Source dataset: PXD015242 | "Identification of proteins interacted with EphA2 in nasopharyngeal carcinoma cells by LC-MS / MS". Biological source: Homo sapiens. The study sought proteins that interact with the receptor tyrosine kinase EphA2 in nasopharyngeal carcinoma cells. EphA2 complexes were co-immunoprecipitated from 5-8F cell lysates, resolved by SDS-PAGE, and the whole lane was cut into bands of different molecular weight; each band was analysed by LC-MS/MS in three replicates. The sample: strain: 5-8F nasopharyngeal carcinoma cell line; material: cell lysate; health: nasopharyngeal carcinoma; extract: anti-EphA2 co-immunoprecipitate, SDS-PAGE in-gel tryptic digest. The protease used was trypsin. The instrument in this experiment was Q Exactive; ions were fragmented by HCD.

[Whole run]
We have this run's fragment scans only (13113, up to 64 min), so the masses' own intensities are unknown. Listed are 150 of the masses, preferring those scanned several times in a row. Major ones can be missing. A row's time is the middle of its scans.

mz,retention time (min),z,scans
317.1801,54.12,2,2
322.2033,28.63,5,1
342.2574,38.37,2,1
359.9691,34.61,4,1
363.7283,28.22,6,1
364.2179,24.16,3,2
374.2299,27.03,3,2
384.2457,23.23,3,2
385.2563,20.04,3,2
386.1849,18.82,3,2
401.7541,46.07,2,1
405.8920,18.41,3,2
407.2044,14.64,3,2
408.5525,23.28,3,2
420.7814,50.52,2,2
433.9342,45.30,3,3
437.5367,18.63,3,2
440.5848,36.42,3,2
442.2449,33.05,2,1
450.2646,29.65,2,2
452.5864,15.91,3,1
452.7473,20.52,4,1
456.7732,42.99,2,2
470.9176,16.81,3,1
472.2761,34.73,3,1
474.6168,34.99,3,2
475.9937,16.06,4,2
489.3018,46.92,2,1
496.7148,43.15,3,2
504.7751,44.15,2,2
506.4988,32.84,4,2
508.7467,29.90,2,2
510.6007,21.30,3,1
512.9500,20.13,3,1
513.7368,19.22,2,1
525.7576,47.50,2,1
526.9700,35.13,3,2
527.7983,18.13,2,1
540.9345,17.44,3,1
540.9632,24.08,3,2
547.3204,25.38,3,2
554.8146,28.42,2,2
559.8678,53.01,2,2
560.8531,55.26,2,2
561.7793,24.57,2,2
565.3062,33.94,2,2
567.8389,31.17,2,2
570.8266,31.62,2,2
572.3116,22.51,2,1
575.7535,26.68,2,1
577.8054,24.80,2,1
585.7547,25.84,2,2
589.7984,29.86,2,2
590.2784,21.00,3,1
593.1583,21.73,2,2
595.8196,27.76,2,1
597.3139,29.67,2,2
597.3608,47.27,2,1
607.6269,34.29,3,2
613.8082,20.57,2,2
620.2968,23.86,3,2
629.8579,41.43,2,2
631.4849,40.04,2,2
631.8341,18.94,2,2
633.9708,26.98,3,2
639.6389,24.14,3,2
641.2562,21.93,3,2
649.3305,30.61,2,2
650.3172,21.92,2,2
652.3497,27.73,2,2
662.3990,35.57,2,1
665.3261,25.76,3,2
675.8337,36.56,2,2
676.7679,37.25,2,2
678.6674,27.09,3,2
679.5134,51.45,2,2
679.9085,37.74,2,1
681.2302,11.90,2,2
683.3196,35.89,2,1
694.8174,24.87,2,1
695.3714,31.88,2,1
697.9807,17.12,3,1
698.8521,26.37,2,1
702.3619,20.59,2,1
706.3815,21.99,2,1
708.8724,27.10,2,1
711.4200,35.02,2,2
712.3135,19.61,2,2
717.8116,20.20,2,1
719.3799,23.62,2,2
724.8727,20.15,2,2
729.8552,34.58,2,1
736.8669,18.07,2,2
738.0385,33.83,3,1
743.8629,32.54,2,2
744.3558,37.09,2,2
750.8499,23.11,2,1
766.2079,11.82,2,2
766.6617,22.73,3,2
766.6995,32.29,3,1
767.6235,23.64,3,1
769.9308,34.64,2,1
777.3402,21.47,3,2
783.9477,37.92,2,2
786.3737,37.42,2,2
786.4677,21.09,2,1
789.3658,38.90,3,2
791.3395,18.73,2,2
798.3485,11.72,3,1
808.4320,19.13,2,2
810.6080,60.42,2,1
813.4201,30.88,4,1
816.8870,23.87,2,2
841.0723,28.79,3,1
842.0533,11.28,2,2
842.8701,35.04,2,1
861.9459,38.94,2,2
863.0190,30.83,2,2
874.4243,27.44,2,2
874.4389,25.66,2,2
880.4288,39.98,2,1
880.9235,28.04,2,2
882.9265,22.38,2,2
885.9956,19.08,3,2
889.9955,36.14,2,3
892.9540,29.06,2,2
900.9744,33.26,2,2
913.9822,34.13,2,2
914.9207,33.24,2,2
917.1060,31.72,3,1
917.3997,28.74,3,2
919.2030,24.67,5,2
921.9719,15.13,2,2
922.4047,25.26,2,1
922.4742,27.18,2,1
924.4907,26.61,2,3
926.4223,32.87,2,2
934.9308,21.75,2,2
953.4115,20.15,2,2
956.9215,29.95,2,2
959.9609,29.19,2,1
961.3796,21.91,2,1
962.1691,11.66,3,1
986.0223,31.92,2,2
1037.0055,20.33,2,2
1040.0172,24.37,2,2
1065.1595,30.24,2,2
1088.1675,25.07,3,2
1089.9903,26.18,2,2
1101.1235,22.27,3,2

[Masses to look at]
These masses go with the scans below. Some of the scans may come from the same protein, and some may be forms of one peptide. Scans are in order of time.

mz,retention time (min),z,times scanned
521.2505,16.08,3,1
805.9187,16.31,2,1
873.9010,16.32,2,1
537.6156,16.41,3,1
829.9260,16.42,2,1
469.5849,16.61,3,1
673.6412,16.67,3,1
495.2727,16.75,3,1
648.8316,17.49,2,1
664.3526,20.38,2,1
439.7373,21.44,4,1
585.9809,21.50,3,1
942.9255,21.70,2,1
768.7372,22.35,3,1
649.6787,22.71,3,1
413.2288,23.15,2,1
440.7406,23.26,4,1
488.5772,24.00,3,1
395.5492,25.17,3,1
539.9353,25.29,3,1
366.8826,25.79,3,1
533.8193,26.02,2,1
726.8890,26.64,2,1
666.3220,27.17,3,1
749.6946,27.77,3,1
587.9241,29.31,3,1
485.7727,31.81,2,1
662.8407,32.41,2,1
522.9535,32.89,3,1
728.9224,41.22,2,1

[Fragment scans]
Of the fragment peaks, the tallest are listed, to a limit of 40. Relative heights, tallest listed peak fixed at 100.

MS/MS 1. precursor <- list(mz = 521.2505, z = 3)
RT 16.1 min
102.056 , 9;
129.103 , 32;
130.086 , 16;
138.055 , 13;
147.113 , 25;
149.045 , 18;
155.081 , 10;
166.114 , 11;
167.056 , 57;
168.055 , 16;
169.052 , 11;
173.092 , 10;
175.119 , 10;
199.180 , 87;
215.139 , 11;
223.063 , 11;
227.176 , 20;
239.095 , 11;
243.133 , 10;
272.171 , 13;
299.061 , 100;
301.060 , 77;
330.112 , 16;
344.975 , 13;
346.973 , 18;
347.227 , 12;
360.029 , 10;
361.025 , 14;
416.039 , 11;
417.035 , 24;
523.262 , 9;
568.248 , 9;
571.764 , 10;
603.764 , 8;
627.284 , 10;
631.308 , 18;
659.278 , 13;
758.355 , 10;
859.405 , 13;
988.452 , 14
Proposed peptide: LLEAM[Oxidation]ETC[Carbamidomethyl]NHSLK 99%
Ions assigned:
- E immonium, 102.056
- y(1)-H2O, 129.103
- y(1)-NH3, 130.086
- y(1), 147.113
- a(2), 199.180
- b(2), 227.176
- y(3), 347.227
- y(9)++, 568.248
- y(10)-CH4SO++, 571.764
- y(10)++, 603.764
- y(11)-H2O++, 659.278
- y(6), 758.355
- y(7), 859.405
- y(8), 988.452

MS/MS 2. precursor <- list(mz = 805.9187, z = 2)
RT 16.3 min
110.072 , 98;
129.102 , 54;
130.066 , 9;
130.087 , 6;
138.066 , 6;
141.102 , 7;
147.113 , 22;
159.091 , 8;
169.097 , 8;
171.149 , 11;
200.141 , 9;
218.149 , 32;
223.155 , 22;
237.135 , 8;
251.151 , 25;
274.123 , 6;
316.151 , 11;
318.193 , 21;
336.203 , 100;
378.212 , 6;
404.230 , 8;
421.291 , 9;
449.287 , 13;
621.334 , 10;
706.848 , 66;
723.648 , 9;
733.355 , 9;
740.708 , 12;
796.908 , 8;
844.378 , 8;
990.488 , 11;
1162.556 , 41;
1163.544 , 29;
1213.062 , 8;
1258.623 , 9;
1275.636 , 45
Proposed peptide: VVHLGDKEQSNWAK 99%
Ions assigned:
- H immonium, 110.072
- y(1)-H2O, 129.102
- y(1)-NH3, 130.087
- y(1), 147.113
- W immonium, 159.091
- a(2), 171.149
- y(2)-H2O, 200.141
- y(2), 218.149
- HL-CO internal, 223.155
- VH internal, 237.135
- HL internal, 251.151
- b(3)-H2O, 318.193
- b(3), 336.203
- y(3), 404.230
- a(4), 421.291
- b(4), 449.287
- b(6), 621.334
- y(12)++, 706.848
- y(6), 733.355
- parent-H2O++, 796.908
- y(7)-H2O, 844.378
- y(8), 990.488
- y(10), 1162.556
- y(11)-NH3, 1258.623
- y(11), 1275.636

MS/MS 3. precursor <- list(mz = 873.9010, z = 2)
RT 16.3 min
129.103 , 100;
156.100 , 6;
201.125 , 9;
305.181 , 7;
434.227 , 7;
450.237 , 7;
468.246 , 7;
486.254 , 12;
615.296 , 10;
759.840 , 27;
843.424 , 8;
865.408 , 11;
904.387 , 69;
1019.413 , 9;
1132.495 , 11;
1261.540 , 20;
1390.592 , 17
Proposed peptide: EVKEEIDPDEEESAK 99%
Ions assigned:
- y(1)-H2O, 129.103
- a(2), 201.125
- y(3), 305.181
- y(4), 434.227
- b(4)-H2O, 468.246
- b(4), 486.254
- b(5), 615.296
- y(13)++, 759.840
- y(8), 904.387
- y(9), 1019.413
- y(10), 1132.495
- y(11), 1261.540
- y(12), 1390.592

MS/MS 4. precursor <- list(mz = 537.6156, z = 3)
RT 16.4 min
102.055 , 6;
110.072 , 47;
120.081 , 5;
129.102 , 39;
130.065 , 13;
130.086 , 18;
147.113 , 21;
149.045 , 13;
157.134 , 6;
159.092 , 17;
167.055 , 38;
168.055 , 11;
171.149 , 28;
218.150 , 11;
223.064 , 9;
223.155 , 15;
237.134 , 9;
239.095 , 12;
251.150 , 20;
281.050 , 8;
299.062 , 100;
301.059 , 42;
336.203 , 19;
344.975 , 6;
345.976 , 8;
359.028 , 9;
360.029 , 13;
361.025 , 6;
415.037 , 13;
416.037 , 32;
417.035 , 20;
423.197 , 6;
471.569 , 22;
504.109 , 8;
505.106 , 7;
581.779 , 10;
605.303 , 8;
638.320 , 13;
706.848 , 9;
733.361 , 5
Same neutral mass as scan 2, at another charge and at about the same time. The peaks in common include scan 2's b(3), y(1), y(2), y(6) and y(12)++.
Proposed peptide: VVHLGDKEQSNWAK 99%
Ions assigned:
- E immonium, 102.055
- H immonium, 110.072
- y(1)-H2O, 129.102
- y(1)-NH3, 130.086
- y(1), 147.113
- W immonium, 159.092
- a(2), 171.149
- y(2), 218.150
- b(3), 336.203
- y(7)-NH3++, 423.197
- y(12)+++, 471.569
- y(10)++, 581.779
- y(5), 605.303
- y(11)++, 638.320
- y(12)++, 706.848
- y(6), 733.361

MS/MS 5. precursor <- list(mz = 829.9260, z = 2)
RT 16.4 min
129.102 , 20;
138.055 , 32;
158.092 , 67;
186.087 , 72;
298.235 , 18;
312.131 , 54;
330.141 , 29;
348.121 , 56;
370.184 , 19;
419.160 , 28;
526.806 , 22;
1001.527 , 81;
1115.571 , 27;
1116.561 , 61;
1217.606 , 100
Proposed peptide: NASGLTNGLSSQERPK 90%
Ions assigned:
- y(1)-H2O, 129.102
- a(2), 158.092
- b(2), 186.087
- b(4)-H2O, 312.131
- b(4), 330.141
- y(9), 1001.527
- y(10), 1115.571

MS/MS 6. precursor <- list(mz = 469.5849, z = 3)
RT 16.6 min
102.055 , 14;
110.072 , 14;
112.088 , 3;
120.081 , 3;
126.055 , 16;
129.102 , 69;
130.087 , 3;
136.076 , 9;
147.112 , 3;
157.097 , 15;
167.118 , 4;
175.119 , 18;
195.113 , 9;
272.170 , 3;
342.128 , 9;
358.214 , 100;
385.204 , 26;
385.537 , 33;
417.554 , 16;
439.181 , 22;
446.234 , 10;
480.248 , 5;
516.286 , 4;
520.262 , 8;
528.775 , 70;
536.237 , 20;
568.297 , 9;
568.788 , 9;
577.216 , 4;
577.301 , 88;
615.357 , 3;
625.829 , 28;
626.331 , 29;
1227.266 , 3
Proposed peptide: GVPPPEDLRSPSR 99%
Ions assigned:
- E immonium, 102.055
- R-NH3 immonium, 112.088
- a(2), 129.102
- b(2), 157.097
- PP-CO internal, 167.118
- y(1), 175.119
- PP internal, 195.113
- PED internal, 342.128
- y(6)++, 358.214
- y(10)+++, 385.204
- y(10)+++ isotope, 385.537
- y(11)+++, 417.554
- PPED internal, 439.181
- y(4), 446.234
- y(8)++, 480.248
- y(9)-NH3++, 520.262
- y(9)++, 528.775
- PPPED internal, 536.237
- y(10)-H2O++, 568.297
- y(10)-NH3++, 568.788
- b(6), 577.301
- y(11)++, 625.829
- y(11)++ isotope, 626.331

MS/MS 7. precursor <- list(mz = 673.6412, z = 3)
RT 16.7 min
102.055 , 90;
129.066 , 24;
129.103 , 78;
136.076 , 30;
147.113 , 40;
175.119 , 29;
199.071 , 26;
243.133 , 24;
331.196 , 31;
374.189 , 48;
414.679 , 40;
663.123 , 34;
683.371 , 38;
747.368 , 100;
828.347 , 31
Proposed peptide: TM[Oxidation]IVHDDVESEPAM[Oxidation]TPSK 60%
Ions assigned:
- E immonium, 102.055
- y(1)-H2O, 129.103
- y(1), 147.113
- y(3), 331.196
- y(7)++, 374.189
- b(7)++, 414.679
- y(7)-CH4SO, 683.371
- y(7), 747.368
- b(7), 828.347

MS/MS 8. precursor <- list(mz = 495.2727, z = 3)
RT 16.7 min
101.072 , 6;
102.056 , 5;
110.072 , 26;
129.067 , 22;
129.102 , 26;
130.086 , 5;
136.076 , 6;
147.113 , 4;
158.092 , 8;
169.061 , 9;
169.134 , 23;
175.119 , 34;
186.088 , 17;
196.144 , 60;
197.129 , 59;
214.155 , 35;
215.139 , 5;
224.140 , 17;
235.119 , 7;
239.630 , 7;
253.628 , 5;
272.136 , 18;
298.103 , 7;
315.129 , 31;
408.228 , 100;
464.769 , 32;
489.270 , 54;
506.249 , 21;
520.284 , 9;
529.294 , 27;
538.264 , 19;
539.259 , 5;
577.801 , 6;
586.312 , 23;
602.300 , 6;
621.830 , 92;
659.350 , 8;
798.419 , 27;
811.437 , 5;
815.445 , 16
Proposed peptide: QIANEIPVSSNRR 99%
Ions assigned:
- a(1), 101.072
- E immonium, 102.056
- y(1)-NH3, 158.092
- PV-CO internal, 169.134
- y(1), 175.119
- AN internal, 186.088
- PV internal, 197.129
- a(2), 214.155
- b(2)-H2O, 224.140
- ANE internal, 315.129
- y(7)++, 408.228
- y(8)++, 464.769
- parent-H2O+++, 489.270
- y(9)-H2O++, 520.284
- y(9)++, 529.294
- b(5)-H2O, 538.264
- y(10)-NH3++, 577.801
- y(10)++, 586.312
- y(5)-NH3, 602.300
- y(11)++, 621.830
- y(7)-NH3, 798.419
- y(7), 815.445

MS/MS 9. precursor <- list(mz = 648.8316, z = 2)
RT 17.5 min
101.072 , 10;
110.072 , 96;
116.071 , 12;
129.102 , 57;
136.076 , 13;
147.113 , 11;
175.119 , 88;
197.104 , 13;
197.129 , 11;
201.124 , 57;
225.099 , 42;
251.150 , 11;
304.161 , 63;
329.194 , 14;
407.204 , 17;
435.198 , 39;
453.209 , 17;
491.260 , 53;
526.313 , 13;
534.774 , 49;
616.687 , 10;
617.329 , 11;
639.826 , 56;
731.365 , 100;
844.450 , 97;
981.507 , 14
Proposed peptide: EVSHLNALEER 99%
Ions assigned:
- H immonium, 110.072
- y(1), 175.119
- SH-CO internal, 197.104
- a(2), 201.124
- SH internal, 225.099
- HL internal, 251.150
- y(2), 304.161
- b(4)-H2O, 435.198
- b(4), 453.209
- y(8)++, 491.260
- y(9)++, 534.774
- y(5), 617.329
- parent-H2O++, 639.826
- y(6), 731.365
- y(7), 844.450
- y(8), 981.507

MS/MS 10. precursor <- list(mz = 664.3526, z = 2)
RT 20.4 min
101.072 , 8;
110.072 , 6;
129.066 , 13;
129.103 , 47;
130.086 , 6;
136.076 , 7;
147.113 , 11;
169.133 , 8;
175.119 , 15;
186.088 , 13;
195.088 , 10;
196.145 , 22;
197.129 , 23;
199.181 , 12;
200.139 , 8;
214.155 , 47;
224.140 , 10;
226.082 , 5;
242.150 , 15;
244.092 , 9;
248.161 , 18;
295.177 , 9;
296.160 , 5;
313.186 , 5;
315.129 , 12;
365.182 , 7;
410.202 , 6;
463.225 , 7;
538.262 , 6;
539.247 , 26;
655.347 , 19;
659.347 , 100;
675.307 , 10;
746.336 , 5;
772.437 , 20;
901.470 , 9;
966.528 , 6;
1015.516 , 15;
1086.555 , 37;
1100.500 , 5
Proposed peptide: QIANEIPVSSNR 99%
Ions assigned:
- a(1), 101.072
- PV-CO internal, 169.133
- y(1), 175.119
- AN internal, 186.088
- PV internal, 197.129
- a(2), 214.155
- b(2)-H2O, 224.140
- NE-H2O internal, 226.082
- b(2), 242.150
- NE internal, 244.092
- b(3)-H2O, 295.177
- b(3)-NH3, 296.160
- b(3), 313.186
- ANE internal, 315.129
- b(4)-NH3, 410.202
- y(4), 463.225
- b(5)-H2O, 538.262
- b(5)-NH3, 539.247
- parent-H2O++, 655.347
- y(6), 659.347
- y(7), 772.437
- y(8), 901.470
- y(9), 1015.516
- y(10), 1086.555

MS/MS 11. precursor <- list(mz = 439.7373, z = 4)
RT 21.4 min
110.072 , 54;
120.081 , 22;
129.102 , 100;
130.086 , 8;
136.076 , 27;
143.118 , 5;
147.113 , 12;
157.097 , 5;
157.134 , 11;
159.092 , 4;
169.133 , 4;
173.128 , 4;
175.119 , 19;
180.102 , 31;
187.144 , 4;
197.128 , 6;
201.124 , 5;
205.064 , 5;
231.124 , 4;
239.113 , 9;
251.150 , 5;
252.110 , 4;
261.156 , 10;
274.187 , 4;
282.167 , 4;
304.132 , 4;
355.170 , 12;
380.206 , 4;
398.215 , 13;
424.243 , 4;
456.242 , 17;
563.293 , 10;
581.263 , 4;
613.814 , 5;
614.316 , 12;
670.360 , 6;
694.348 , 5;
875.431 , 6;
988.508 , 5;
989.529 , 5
Proposed peptide: IM[Oxidation]GVLTHLDSFKHNK 99%
Ions assigned:
- H immonium, 110.072
- F immonium, 120.081
- y(1)-H2O, 129.102
- y(1)-NH3, 130.086
- y(1), 147.113
- b(2)-CH4SO, 197.128
- y(2), 261.156
- M[Oxidation]GV internal, 304.132
- y(3)-H2O, 380.206
- y(3), 398.215
- y(9)++, 563.293
- y(10)++, 613.814
- y(11)++, 670.360
- y(7), 875.431
- y(8), 988.508

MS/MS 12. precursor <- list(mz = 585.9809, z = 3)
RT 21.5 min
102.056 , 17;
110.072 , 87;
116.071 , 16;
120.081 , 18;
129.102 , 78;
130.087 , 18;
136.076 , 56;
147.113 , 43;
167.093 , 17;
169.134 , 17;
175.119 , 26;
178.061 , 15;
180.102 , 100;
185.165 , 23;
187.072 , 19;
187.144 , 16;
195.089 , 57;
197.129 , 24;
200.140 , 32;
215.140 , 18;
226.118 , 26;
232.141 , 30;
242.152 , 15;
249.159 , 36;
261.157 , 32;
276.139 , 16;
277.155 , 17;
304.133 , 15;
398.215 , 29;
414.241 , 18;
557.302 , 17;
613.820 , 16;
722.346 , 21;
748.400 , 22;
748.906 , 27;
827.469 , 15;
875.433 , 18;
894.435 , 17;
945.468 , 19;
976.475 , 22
Same neutral mass as scan 11, at another charge and at about the same time. Recurring here: scan 11's y(1), y(2), y(3), y(7) and y(10)++.
Proposed peptide: IM[Oxidation]GVLTHLDSFKHNK 90%
Ions assigned:
- H immonium, 110.072
- F immonium, 120.081
- y(1)-H2O, 129.102
- y(1)-NH3, 130.087
- y(1), 147.113
- b(2)-CH4SO, 197.129
- y(2), 261.157
- M[Oxidation]GV internal, 304.133
- y(3), 398.215
- y(10)++, 613.820
- b(13)++, 748.400
- b(13)++ isotope, 748.906
- y(7), 875.433

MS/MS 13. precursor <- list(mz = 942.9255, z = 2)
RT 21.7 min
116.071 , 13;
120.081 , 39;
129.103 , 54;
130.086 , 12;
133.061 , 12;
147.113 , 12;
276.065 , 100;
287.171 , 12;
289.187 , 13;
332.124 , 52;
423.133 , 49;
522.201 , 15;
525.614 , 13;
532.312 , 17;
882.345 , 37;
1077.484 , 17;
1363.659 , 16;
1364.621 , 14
Proposed peptide: DC[Carbamidomethyl]FVTGKWEDDKDAAK 90%
Ions assigned:
- F immonium, 120.081
- y(1)-H2O, 129.103
- y(1)-NH3, 130.086
- y(1), 147.113
- b(2), 276.065
- TGK internal, 287.171
- y(3), 289.187
- b(3), 423.133
- b(4), 522.201
- y(5), 532.312
- y(9), 1077.484
- y(12), 1363.659

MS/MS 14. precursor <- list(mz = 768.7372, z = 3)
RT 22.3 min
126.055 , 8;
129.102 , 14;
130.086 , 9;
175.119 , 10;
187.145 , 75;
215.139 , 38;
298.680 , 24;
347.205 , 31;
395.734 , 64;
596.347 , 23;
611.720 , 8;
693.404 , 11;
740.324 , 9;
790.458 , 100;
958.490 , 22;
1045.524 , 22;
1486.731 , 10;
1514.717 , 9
Proposed peptide: TLARPGPEPAPATDERDRVQK 60%
Ions assigned:
- y(1)-H2O, 129.102
- y(1)-NH3, 130.086
- a(2), 187.145
- b(2), 215.139
- b(6)++, 298.680
- b(7)++, 347.205
- b(6), 596.347
- b(7), 693.404
- b(15)-NH3, 1486.731

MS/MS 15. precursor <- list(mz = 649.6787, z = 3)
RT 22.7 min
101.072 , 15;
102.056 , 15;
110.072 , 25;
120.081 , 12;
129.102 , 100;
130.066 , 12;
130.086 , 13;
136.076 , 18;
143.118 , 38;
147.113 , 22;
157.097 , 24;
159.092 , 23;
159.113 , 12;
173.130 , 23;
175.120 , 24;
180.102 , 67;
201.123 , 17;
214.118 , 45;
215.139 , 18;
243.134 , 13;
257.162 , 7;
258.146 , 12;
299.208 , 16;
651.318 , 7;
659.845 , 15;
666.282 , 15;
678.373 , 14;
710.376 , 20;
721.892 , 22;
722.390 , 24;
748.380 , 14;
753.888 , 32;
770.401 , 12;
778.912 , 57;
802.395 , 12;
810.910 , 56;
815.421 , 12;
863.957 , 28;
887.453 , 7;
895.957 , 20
Proposed peptide: GVGLNSTTQSVLSRPM[Oxidation]QR 90%
Ions assigned:
- Q immonium, 101.072
- a(2), 129.102
- b(2), 157.097
- y(1), 175.120
- b(3), 214.118
- y(11)++, 659.845
- y(12)-CH4SO++, 678.373
- y(12)++, 710.376
- y(13)-CH4SO++, 721.892
- y(13)-CH4SO++ isotope, 722.390
- y(13)++, 753.888
- y(14)-CH4SO++, 778.912
- y(14)-NH3++, 802.395
- y(14)++, 810.910
- y(16)-NH3++, 887.453
- y(16)++, 895.957

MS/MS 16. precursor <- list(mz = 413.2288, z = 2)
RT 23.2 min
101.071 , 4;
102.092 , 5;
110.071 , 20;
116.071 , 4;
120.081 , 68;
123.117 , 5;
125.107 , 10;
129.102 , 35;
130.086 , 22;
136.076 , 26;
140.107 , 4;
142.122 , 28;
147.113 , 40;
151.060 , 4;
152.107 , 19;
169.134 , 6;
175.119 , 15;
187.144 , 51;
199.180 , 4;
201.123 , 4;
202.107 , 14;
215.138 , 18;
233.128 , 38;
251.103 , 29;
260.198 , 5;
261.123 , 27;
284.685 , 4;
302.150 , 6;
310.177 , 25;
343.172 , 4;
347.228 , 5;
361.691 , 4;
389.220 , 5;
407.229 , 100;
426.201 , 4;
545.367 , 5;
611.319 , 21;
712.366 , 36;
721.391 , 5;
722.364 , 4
Proposed peptide: LTGFPYK 99%
Ions assigned:
- F immonium, 120.081
- y(1)-H2O, 129.102
- y(1)-NH3, 130.086
- Y immonium, 136.076
- y(1), 147.113
- a(2), 187.144
- b(2), 215.138
- PY-CO internal, 233.128
- PY internal, 261.123
- GFP internal, 302.150
- y(2), 310.177
- y(3)-H2O, 389.220
- y(3), 407.229
- y(5), 611.319
- y(6), 712.366

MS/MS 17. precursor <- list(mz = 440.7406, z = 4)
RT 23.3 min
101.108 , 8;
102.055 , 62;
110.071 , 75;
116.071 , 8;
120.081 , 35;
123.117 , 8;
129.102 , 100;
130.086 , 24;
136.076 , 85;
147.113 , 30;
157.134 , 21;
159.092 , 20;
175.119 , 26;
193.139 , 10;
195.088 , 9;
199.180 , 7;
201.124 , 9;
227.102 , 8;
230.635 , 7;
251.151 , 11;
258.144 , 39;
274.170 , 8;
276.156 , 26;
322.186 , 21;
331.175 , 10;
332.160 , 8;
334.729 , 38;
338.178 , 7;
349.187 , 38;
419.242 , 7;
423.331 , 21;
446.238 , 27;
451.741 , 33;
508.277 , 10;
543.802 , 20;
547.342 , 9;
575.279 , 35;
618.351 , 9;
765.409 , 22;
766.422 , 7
Proposed peptide: KGYPEVALHFVKDEK 99%
Ions assigned:
- a(1), 101.108
- E immonium, 102.055
- H immonium, 110.071
- F immonium, 120.081
- y(1)-H2O, 129.102
- y(1)-NH3, 130.086
- Y immonium, 136.076
- y(1), 147.113
- PE internal, 227.102
- LH internal, 251.151
- y(2)-H2O, 258.144
- y(2), 276.156
- ALH internal, 322.186
- b(3)-H2O, 331.175
- b(3)-NH3, 332.160
- b(3), 349.187
- b(4), 446.238
- y(7)++, 451.741
- y(8)++, 508.277
- y(9)++, 543.802
- b(5), 575.279
- y(5), 618.351
- y(6), 765.409

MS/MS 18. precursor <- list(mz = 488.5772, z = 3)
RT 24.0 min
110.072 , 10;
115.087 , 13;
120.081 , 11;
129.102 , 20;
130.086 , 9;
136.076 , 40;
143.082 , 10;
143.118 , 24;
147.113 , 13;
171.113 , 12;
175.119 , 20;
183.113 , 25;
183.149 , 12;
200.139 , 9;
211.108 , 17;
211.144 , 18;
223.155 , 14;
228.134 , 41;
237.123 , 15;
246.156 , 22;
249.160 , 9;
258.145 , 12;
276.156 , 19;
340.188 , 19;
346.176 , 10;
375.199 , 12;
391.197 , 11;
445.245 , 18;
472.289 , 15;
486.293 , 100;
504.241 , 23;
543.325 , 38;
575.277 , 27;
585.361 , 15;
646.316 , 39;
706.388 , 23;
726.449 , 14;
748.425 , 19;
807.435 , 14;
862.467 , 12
Proposed peptide: YLNEAAGVAAEEAR 99%
Ions assigned:
- Y immonium, 136.076
- y(1), 175.119
- y(2), 246.156
- a(2), 249.160
- y(3), 375.199
- b(3), 391.197
- y(4), 504.241
- y(5), 575.277
- y(6), 646.316
Looks chimeric with: LNYVPLEK [z=2] - y(1) 147.113, b(2) 228.134, y(2) 276.156, y(4) 486.293, y(5) 585.361, y(6) 748.425, y(7) 862.467

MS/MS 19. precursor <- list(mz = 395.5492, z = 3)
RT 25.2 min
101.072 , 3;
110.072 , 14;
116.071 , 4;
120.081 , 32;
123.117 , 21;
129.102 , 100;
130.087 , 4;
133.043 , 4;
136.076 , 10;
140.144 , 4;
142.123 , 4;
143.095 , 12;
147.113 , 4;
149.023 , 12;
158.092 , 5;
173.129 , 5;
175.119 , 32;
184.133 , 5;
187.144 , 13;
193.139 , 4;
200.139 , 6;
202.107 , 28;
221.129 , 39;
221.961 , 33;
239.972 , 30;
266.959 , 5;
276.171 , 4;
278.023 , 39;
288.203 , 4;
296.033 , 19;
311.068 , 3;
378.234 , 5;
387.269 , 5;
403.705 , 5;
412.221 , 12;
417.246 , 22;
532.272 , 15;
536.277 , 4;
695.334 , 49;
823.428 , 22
Proposed peptide: ITFKYDIER 99%
Ions assigned:
- F immonium, 120.081
- Y immonium, 136.076
- y(1)-NH3, 158.092
- y(1), 175.119
- a(2), 187.144
- y(6)-NH3++, 403.705
- y(6)++, 412.221
- y(3), 417.246
- y(4), 532.272
- y(8)++, 536.277
- y(5), 695.334
- y(6), 823.428

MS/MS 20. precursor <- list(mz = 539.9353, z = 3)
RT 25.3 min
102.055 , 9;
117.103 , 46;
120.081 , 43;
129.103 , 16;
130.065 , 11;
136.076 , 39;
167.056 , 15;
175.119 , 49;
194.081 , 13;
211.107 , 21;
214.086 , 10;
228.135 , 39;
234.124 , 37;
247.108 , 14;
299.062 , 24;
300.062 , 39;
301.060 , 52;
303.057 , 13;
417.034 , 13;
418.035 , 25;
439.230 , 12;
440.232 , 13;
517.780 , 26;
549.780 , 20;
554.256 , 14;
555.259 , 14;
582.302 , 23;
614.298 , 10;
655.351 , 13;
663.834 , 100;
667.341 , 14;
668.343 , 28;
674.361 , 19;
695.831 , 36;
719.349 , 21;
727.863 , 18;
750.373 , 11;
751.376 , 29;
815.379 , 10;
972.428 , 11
Proposed peptide: VQYEGFRPGM[Oxidation]YVR 90%
Ions assigned:
- E immonium, 102.055
- F immonium, 120.081
- Y immonium, 136.076
- y(1), 175.119
- b(2)-NH3, 211.107
- b(2), 228.135
- y(9)-CH4SO++, 517.780
- y(9)++, 549.780
- y(10)-CH4SO++, 582.302
- y(10)++, 614.298
- y(11)-CH4SO++, 663.834
- y(6)-CH4SO, 674.361
- y(11)++, 695.831

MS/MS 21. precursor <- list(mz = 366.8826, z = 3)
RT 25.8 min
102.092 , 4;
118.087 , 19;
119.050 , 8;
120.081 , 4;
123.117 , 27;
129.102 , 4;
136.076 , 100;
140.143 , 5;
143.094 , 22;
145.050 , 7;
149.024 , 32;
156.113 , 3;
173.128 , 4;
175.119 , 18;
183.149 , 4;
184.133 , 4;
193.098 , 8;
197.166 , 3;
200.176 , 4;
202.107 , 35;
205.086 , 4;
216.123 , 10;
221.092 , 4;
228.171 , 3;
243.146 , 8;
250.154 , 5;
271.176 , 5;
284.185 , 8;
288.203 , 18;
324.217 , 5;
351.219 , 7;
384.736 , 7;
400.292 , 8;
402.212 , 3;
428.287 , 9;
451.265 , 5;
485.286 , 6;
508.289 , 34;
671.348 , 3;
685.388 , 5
Proposed peptide: KVSLYGYLR 99%
Ions assigned:
- Y immonium, 136.076
- y(1), 175.119
- YG-CO internal, 193.098
- a(2), 200.176
- YG internal, 221.092
- b(2), 228.171
- y(2)-NH3, 271.176
- y(2), 288.203
- a(4), 400.292
- b(4), 428.287
- y(3), 451.265
- y(4), 508.289
- y(5), 671.348

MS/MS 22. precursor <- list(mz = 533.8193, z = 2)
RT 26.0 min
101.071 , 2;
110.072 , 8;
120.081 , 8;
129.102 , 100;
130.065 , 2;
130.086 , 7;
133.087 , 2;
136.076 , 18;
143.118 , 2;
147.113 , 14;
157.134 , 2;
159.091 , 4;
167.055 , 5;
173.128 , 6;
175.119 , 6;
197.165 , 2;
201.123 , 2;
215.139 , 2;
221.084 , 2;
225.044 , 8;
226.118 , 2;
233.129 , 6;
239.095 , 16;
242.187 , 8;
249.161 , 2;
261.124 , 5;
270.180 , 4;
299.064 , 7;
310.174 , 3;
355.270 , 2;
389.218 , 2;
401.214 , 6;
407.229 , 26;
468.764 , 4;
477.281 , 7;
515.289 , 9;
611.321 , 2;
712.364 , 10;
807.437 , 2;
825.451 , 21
Relative to scan 16, this peptide measures about 241.18 Da heavier. The peaks in common include that scan's y(1), y(2), y(3), y(5) and y(6).
Proposed peptide: LKLTGFPYK 99%
Ions assigned:
- F immonium, 120.081
- y(1)-H2O, 129.102
- y(1)-NH3, 130.086
- Y immonium, 136.076
- y(1), 147.113
- b(2), 242.187
- y(2), 310.174
- b(3), 355.270
- y(3)-H2O, 389.218
- y(3), 407.229
- y(8)-NH3++, 468.764
- y(8)++, 477.281
- y(5), 611.321
- y(6), 712.364
- y(7)-H2O, 807.437
- y(7), 825.451

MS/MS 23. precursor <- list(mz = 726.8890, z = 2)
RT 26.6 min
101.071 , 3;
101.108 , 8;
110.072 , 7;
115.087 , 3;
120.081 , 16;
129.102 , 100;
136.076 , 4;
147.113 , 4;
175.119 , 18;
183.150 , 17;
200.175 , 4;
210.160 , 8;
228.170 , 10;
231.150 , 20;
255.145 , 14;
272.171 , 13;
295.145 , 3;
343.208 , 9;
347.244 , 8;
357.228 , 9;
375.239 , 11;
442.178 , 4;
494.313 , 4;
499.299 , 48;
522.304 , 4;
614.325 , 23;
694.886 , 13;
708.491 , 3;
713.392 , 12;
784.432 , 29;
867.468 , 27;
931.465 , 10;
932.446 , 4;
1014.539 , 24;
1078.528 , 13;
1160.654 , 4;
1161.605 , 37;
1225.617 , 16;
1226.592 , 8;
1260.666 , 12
Proposed peptide: KVFFM[Oxidation]AVDGVAPR 99%
Ions assigned:
- a(1), 101.108
- F immonium, 120.081
- y(1), 175.119
- a(2), 200.175
- b(2)-H2O, 210.160
- b(2), 228.170
- y(2)-NH3, 255.145
- y(2), 272.171
- FF internal, 295.145
- y(3), 343.208
- a(3), 347.244
- b(3)-H2O, 357.228
- b(3), 375.239
- FFM[Oxidation] internal, 442.178
- a(4), 494.313
- y(5), 499.299
- b(4), 522.304
- y(6), 614.325
- parent-CH4SO++, 694.886
- y(7), 713.392
- y(8), 784.432
- y(9)-CH4SO, 867.468
- y(9), 931.465
- y(10)-CH4SO, 1014.539
- y(10), 1078.528
- y(11)-CH4SO, 1161.605
- y(12)-CH4SO, 1260.666

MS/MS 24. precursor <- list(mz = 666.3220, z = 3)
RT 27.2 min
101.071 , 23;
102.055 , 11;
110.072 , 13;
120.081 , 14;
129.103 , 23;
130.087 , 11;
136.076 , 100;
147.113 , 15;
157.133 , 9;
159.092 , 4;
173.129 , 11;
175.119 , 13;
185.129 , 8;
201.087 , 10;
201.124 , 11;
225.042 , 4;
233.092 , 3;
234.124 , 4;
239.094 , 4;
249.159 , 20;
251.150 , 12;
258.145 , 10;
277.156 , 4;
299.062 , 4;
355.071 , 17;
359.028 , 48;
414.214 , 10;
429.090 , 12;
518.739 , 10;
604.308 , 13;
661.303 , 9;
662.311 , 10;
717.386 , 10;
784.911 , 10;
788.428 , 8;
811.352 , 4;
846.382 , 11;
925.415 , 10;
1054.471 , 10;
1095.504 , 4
Proposed peptide: LHYIM[Oxidation]GDYAEALSNQQK 99%
Ions assigned:
- Q immonium, 101.071
- E immonium, 102.055
- H immonium, 110.072
- y(1)-H2O, 129.103
- y(1)-NH3, 130.087
- Y immonium, 136.076
- y(1), 147.113
- AL-CO internal, 157.133
- LS-CO internal, 173.129
- AL internal, 185.129
- AE internal, 201.087
- LS internal, 201.124
- YI-CO internal, 249.159
- b(2), 251.150
- y(2)-NH3, 258.145
- YI internal, 277.156
- b(3), 414.214
- y(5), 604.308
- y(12)++, 662.311
- y(6), 717.386
- y(7), 788.428
- b(7), 846.382

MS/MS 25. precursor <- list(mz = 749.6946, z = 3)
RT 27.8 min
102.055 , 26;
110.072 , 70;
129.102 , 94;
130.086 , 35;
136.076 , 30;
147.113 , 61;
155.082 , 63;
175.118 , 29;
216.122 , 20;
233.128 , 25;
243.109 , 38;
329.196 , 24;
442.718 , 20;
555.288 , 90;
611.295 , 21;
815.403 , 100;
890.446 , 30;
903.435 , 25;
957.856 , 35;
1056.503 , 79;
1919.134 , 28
Proposed peptide: ANGLPAGPEPASEPGSPYPEGPR 90%
Ions assigned:
- E immonium, 102.055
- Y immonium, 136.076
- GP internal, 155.082
- y(1), 175.118
- b(3), 243.109
- y(3), 329.196
- y(8)-H2O++, 442.718
- y(5), 555.288
- y(7), 815.403
- y(10), 1056.503

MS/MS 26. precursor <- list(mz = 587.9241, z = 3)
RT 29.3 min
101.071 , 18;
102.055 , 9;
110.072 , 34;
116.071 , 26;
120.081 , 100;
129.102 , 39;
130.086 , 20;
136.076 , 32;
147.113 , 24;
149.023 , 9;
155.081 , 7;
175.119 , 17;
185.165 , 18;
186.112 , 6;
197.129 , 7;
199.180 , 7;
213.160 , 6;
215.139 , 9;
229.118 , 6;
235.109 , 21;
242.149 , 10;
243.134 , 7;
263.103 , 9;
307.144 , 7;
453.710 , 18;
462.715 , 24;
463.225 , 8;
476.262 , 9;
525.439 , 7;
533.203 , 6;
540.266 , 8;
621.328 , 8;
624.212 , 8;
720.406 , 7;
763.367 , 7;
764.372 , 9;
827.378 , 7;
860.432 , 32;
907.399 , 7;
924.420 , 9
Proposed peptide: FDSNC[Carbamidomethyl]ITPGTEFM[Oxidation]AR 90%
Ions assigned:
- E immonium, 102.055
- F immonium, 120.081
- y(1), 175.119
- a(2), 235.109
- b(2), 263.103
- y(8)-H2O++, 453.710
- y(8)++, 462.715
- y(4)-CH4SO, 476.262
- y(4), 540.266
- b(5), 624.212
- y(7), 827.378
- y(8)-CH4SO, 860.432
- y(8)-NH3, 907.399
- y(8), 924.420

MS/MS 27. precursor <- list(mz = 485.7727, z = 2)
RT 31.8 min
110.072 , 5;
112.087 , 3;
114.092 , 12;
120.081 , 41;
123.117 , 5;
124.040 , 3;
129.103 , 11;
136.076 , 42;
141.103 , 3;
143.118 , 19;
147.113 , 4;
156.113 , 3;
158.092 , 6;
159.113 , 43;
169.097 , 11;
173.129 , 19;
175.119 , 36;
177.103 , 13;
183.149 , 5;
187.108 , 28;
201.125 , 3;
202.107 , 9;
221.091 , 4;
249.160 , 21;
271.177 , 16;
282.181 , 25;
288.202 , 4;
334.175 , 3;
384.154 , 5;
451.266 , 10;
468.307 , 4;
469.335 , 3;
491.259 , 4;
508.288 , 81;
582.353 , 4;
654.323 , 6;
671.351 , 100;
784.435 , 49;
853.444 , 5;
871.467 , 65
Compared with scan 21, this peptide measures about 128.10 Da lighter. Shared peaks include scan 21's y(1), y(2), y(3), y(4) and y(5).
Proposed peptide: VSLYGYLR 99%
Ions assigned:
- R-NH3 immonium, 112.087
- Y immonium, 136.076
- y(1)-NH3, 158.092
- a(2), 159.113
- b(2)-H2O, 169.097
- SL-CO internal, 173.129
- y(1), 175.119
- b(2), 187.108
- SL internal, 201.125
- YG internal, 221.091
- y(2)-NH3, 271.177
- b(3)-H2O, 282.181
- y(2), 288.202
- LYG internal, 334.175
- YGY internal, 384.154
- y(3), 451.266
- y(4)-NH3, 491.259
- y(4), 508.288
- y(5)-NH3, 654.323
- y(5), 671.351
- y(6), 784.435
- y(7), 871.467

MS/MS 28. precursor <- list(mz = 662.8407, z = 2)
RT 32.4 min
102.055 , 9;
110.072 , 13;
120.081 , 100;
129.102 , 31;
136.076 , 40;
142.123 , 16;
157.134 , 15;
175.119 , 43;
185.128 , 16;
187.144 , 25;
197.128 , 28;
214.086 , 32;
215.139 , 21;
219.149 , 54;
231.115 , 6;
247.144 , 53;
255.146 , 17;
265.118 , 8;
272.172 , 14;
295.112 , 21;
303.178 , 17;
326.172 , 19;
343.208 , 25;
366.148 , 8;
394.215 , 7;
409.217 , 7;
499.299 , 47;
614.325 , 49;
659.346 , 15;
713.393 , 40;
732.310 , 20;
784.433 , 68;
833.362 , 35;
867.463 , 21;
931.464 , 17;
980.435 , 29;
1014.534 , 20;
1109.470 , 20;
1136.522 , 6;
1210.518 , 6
Compared with scan 23, the neutral mass is about 128.10 Da lighter. Shared peaks include that scan's y(1), y(2), y(3), y(5), y(6), y(7), y(8) and y(9). Moved by the same mass: scan 23's b(3) to 247.144 (b(2) here), b(4) to 394.215 (b(3) here).
Proposed peptide: VFFM[Oxidation]AVDGVAPR 99%
Ions assigned:
- F immonium, 120.081
- y(1), 175.119
- a(2), 219.149
- b(2), 247.144
- y(2)-NH3, 255.146
- y(2), 272.172
- FM[Oxidation] internal, 295.112
- y(3), 343.208
- FM[Oxidation]A internal, 366.148
- b(3), 394.215
- y(5), 499.299
- y(6), 614.325
- y(7), 713.393
- y(8), 784.433
- y(9)-CH4SO, 867.463
- y(9), 931.464
- y(10)-CH4SO, 1014.534

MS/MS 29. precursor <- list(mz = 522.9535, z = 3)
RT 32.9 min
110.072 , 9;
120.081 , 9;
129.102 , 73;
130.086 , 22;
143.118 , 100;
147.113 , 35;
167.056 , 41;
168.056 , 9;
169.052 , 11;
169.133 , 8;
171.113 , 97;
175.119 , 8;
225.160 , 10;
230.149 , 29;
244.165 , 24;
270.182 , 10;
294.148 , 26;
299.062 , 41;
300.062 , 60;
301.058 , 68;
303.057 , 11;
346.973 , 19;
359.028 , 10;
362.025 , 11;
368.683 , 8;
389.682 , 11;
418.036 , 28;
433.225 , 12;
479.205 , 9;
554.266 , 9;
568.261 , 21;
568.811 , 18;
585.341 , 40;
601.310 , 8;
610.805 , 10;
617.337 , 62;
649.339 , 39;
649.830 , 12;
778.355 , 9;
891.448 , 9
Proposed peptide: GLVPPM[Oxidation]HLADILM[Oxidation]K 90%
Ions assigned:
- H immonium, 110.072
- y(1)-H2O, 129.102
- y(1)-NH3, 130.086
- a(2), 143.118
- y(1), 147.113
- b(2), 171.113
- y(2)-CH4SO, 230.149
- b(3), 270.182
- y(2), 294.148
- y(11)+++, 433.225
- PPM[Oxidation]H internal, 479.205
- y(5)-H2O, 617.337
- y(11)++, 649.339

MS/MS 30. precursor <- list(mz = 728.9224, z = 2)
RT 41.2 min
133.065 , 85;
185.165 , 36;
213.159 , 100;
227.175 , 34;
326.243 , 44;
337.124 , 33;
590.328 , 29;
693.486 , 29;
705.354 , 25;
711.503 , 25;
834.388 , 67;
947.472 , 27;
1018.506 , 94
Proposed peptide: LVLLALEDGSALSR 99%
Ions assigned:
- a(2), 185.165
- b(2), 213.159
- LL internal, 227.175
- b(3), 326.243
- y(6), 590.328
- y(7), 705.354
- y(8), 834.388
- y(9), 947.472
- y(10), 1018.506

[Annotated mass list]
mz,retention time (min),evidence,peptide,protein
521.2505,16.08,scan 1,LLEAM[Oxidation]ETC[Carbamidomethyl]NHSLK,XRN1
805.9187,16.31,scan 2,VVHLGDKEQSNWAK,XRN1
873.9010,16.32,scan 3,EVKEEIDPDEEESAK,BMS1
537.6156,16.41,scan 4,VVHLGDKEQSNWAK,XRN1
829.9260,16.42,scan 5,NASGLTNGLSSQERPK,PLEKHA6
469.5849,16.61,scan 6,GVPPPEDLRSPSR,PLEKHA6
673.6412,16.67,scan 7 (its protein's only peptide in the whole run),TM[Oxidation]IVHDDVESEPAM[Oxidation]TPSK (uncertain),"MAP4K4, if the peptide is right (rests on one peptide)"
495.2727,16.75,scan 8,QIANEIPVSSNRR,XRN1
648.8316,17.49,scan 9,EVSHLNALEER,POLD1
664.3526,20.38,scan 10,QIANEIPVSSNR,XRN1
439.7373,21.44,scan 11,IM[Oxidation]GVLTHLDSFKHNK,BMS1
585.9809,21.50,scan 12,IM[Oxidation]GVLTHLDSFKHNK,BMS1
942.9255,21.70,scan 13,DC[Carbamidomethyl]FVTGKWEDDKDAAK,BMS1
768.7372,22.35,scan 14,TLARPGPEPAPATDERDRVQK (uncertain),"PLEC, if the peptide is right"
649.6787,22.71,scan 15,GVGLNSTTQSVLSRPM[Oxidation]QR,RC3H1
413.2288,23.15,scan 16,LTGFPYK,BMS1
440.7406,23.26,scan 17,KGYPEVALHFVKDEK,COPA
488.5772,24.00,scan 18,YLNEAAGVAAEEAR,XRN1
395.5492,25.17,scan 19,ITFKYDIER,XRN1
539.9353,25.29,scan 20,VQYEGFRPGM[Oxidation]YVR,BMS1
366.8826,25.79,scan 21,KVSLYGYLR,BMS1
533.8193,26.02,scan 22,LKLTGFPYK,BMS1
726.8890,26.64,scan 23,KVFFM[Oxidation]AVDGVAPR,XRN1
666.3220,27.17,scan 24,LHYIM[Oxidation]GDYAEALSNQQK,CLUH
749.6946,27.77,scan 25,ANGLPAGPEPASEPGSPYPEGPR,PLEKHA6
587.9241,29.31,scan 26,FDSNC[Carbamidomethyl]ITPGTEFM[Oxidation]AR,XRN1
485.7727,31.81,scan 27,VSLYGYLR,BMS1
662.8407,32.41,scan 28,VFFM[Oxidation]AVDGVAPR,XRN1
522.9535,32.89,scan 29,GLVPPM[Oxidation]HLADILM[Oxidation]K,PDCD11
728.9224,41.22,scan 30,LVLLALEDGSALSR,RC3H1 (or a close relative)

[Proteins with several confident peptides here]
- Scans 1, 2, 4, 8, 10, 18, 19, 23, 26 and 28: 9 peptides of 5'-3' exoribonuclease 1 (XRN1, Q8IZH2). These scans cover residues 79-91, 128-142, 269-277, 369-382, 574-586, 759-772 and 1379-1391 of its 1706 residues.
- Scans 3, 11, 12, 13, 16, 20, 21, 22 and 27: 8 peptides of Ribosome biogenesis protein BMS1 homolog (BMS1, Q14692). These scans cover residues 179-193, 279-287, 756-771, 808-822, 875-887 and 1027-1035 of its 1282 residues.
- Scans 5, 6 and 25: 3 peptides of Pleckstrin homology domain-containing family A member 6 (PLEKHA6, Q9Y2H5). These scans cover residues 236-258, 327-339 and 792-807 of its 1048 residues.
- Scans 15 and 30: 2 peptides of Roquin-1 (RC3H1, Q5TC82). These scans cover residues 118-135 and 206-219 of its 1133 residues. 1 of the peptides could also come from a close relative.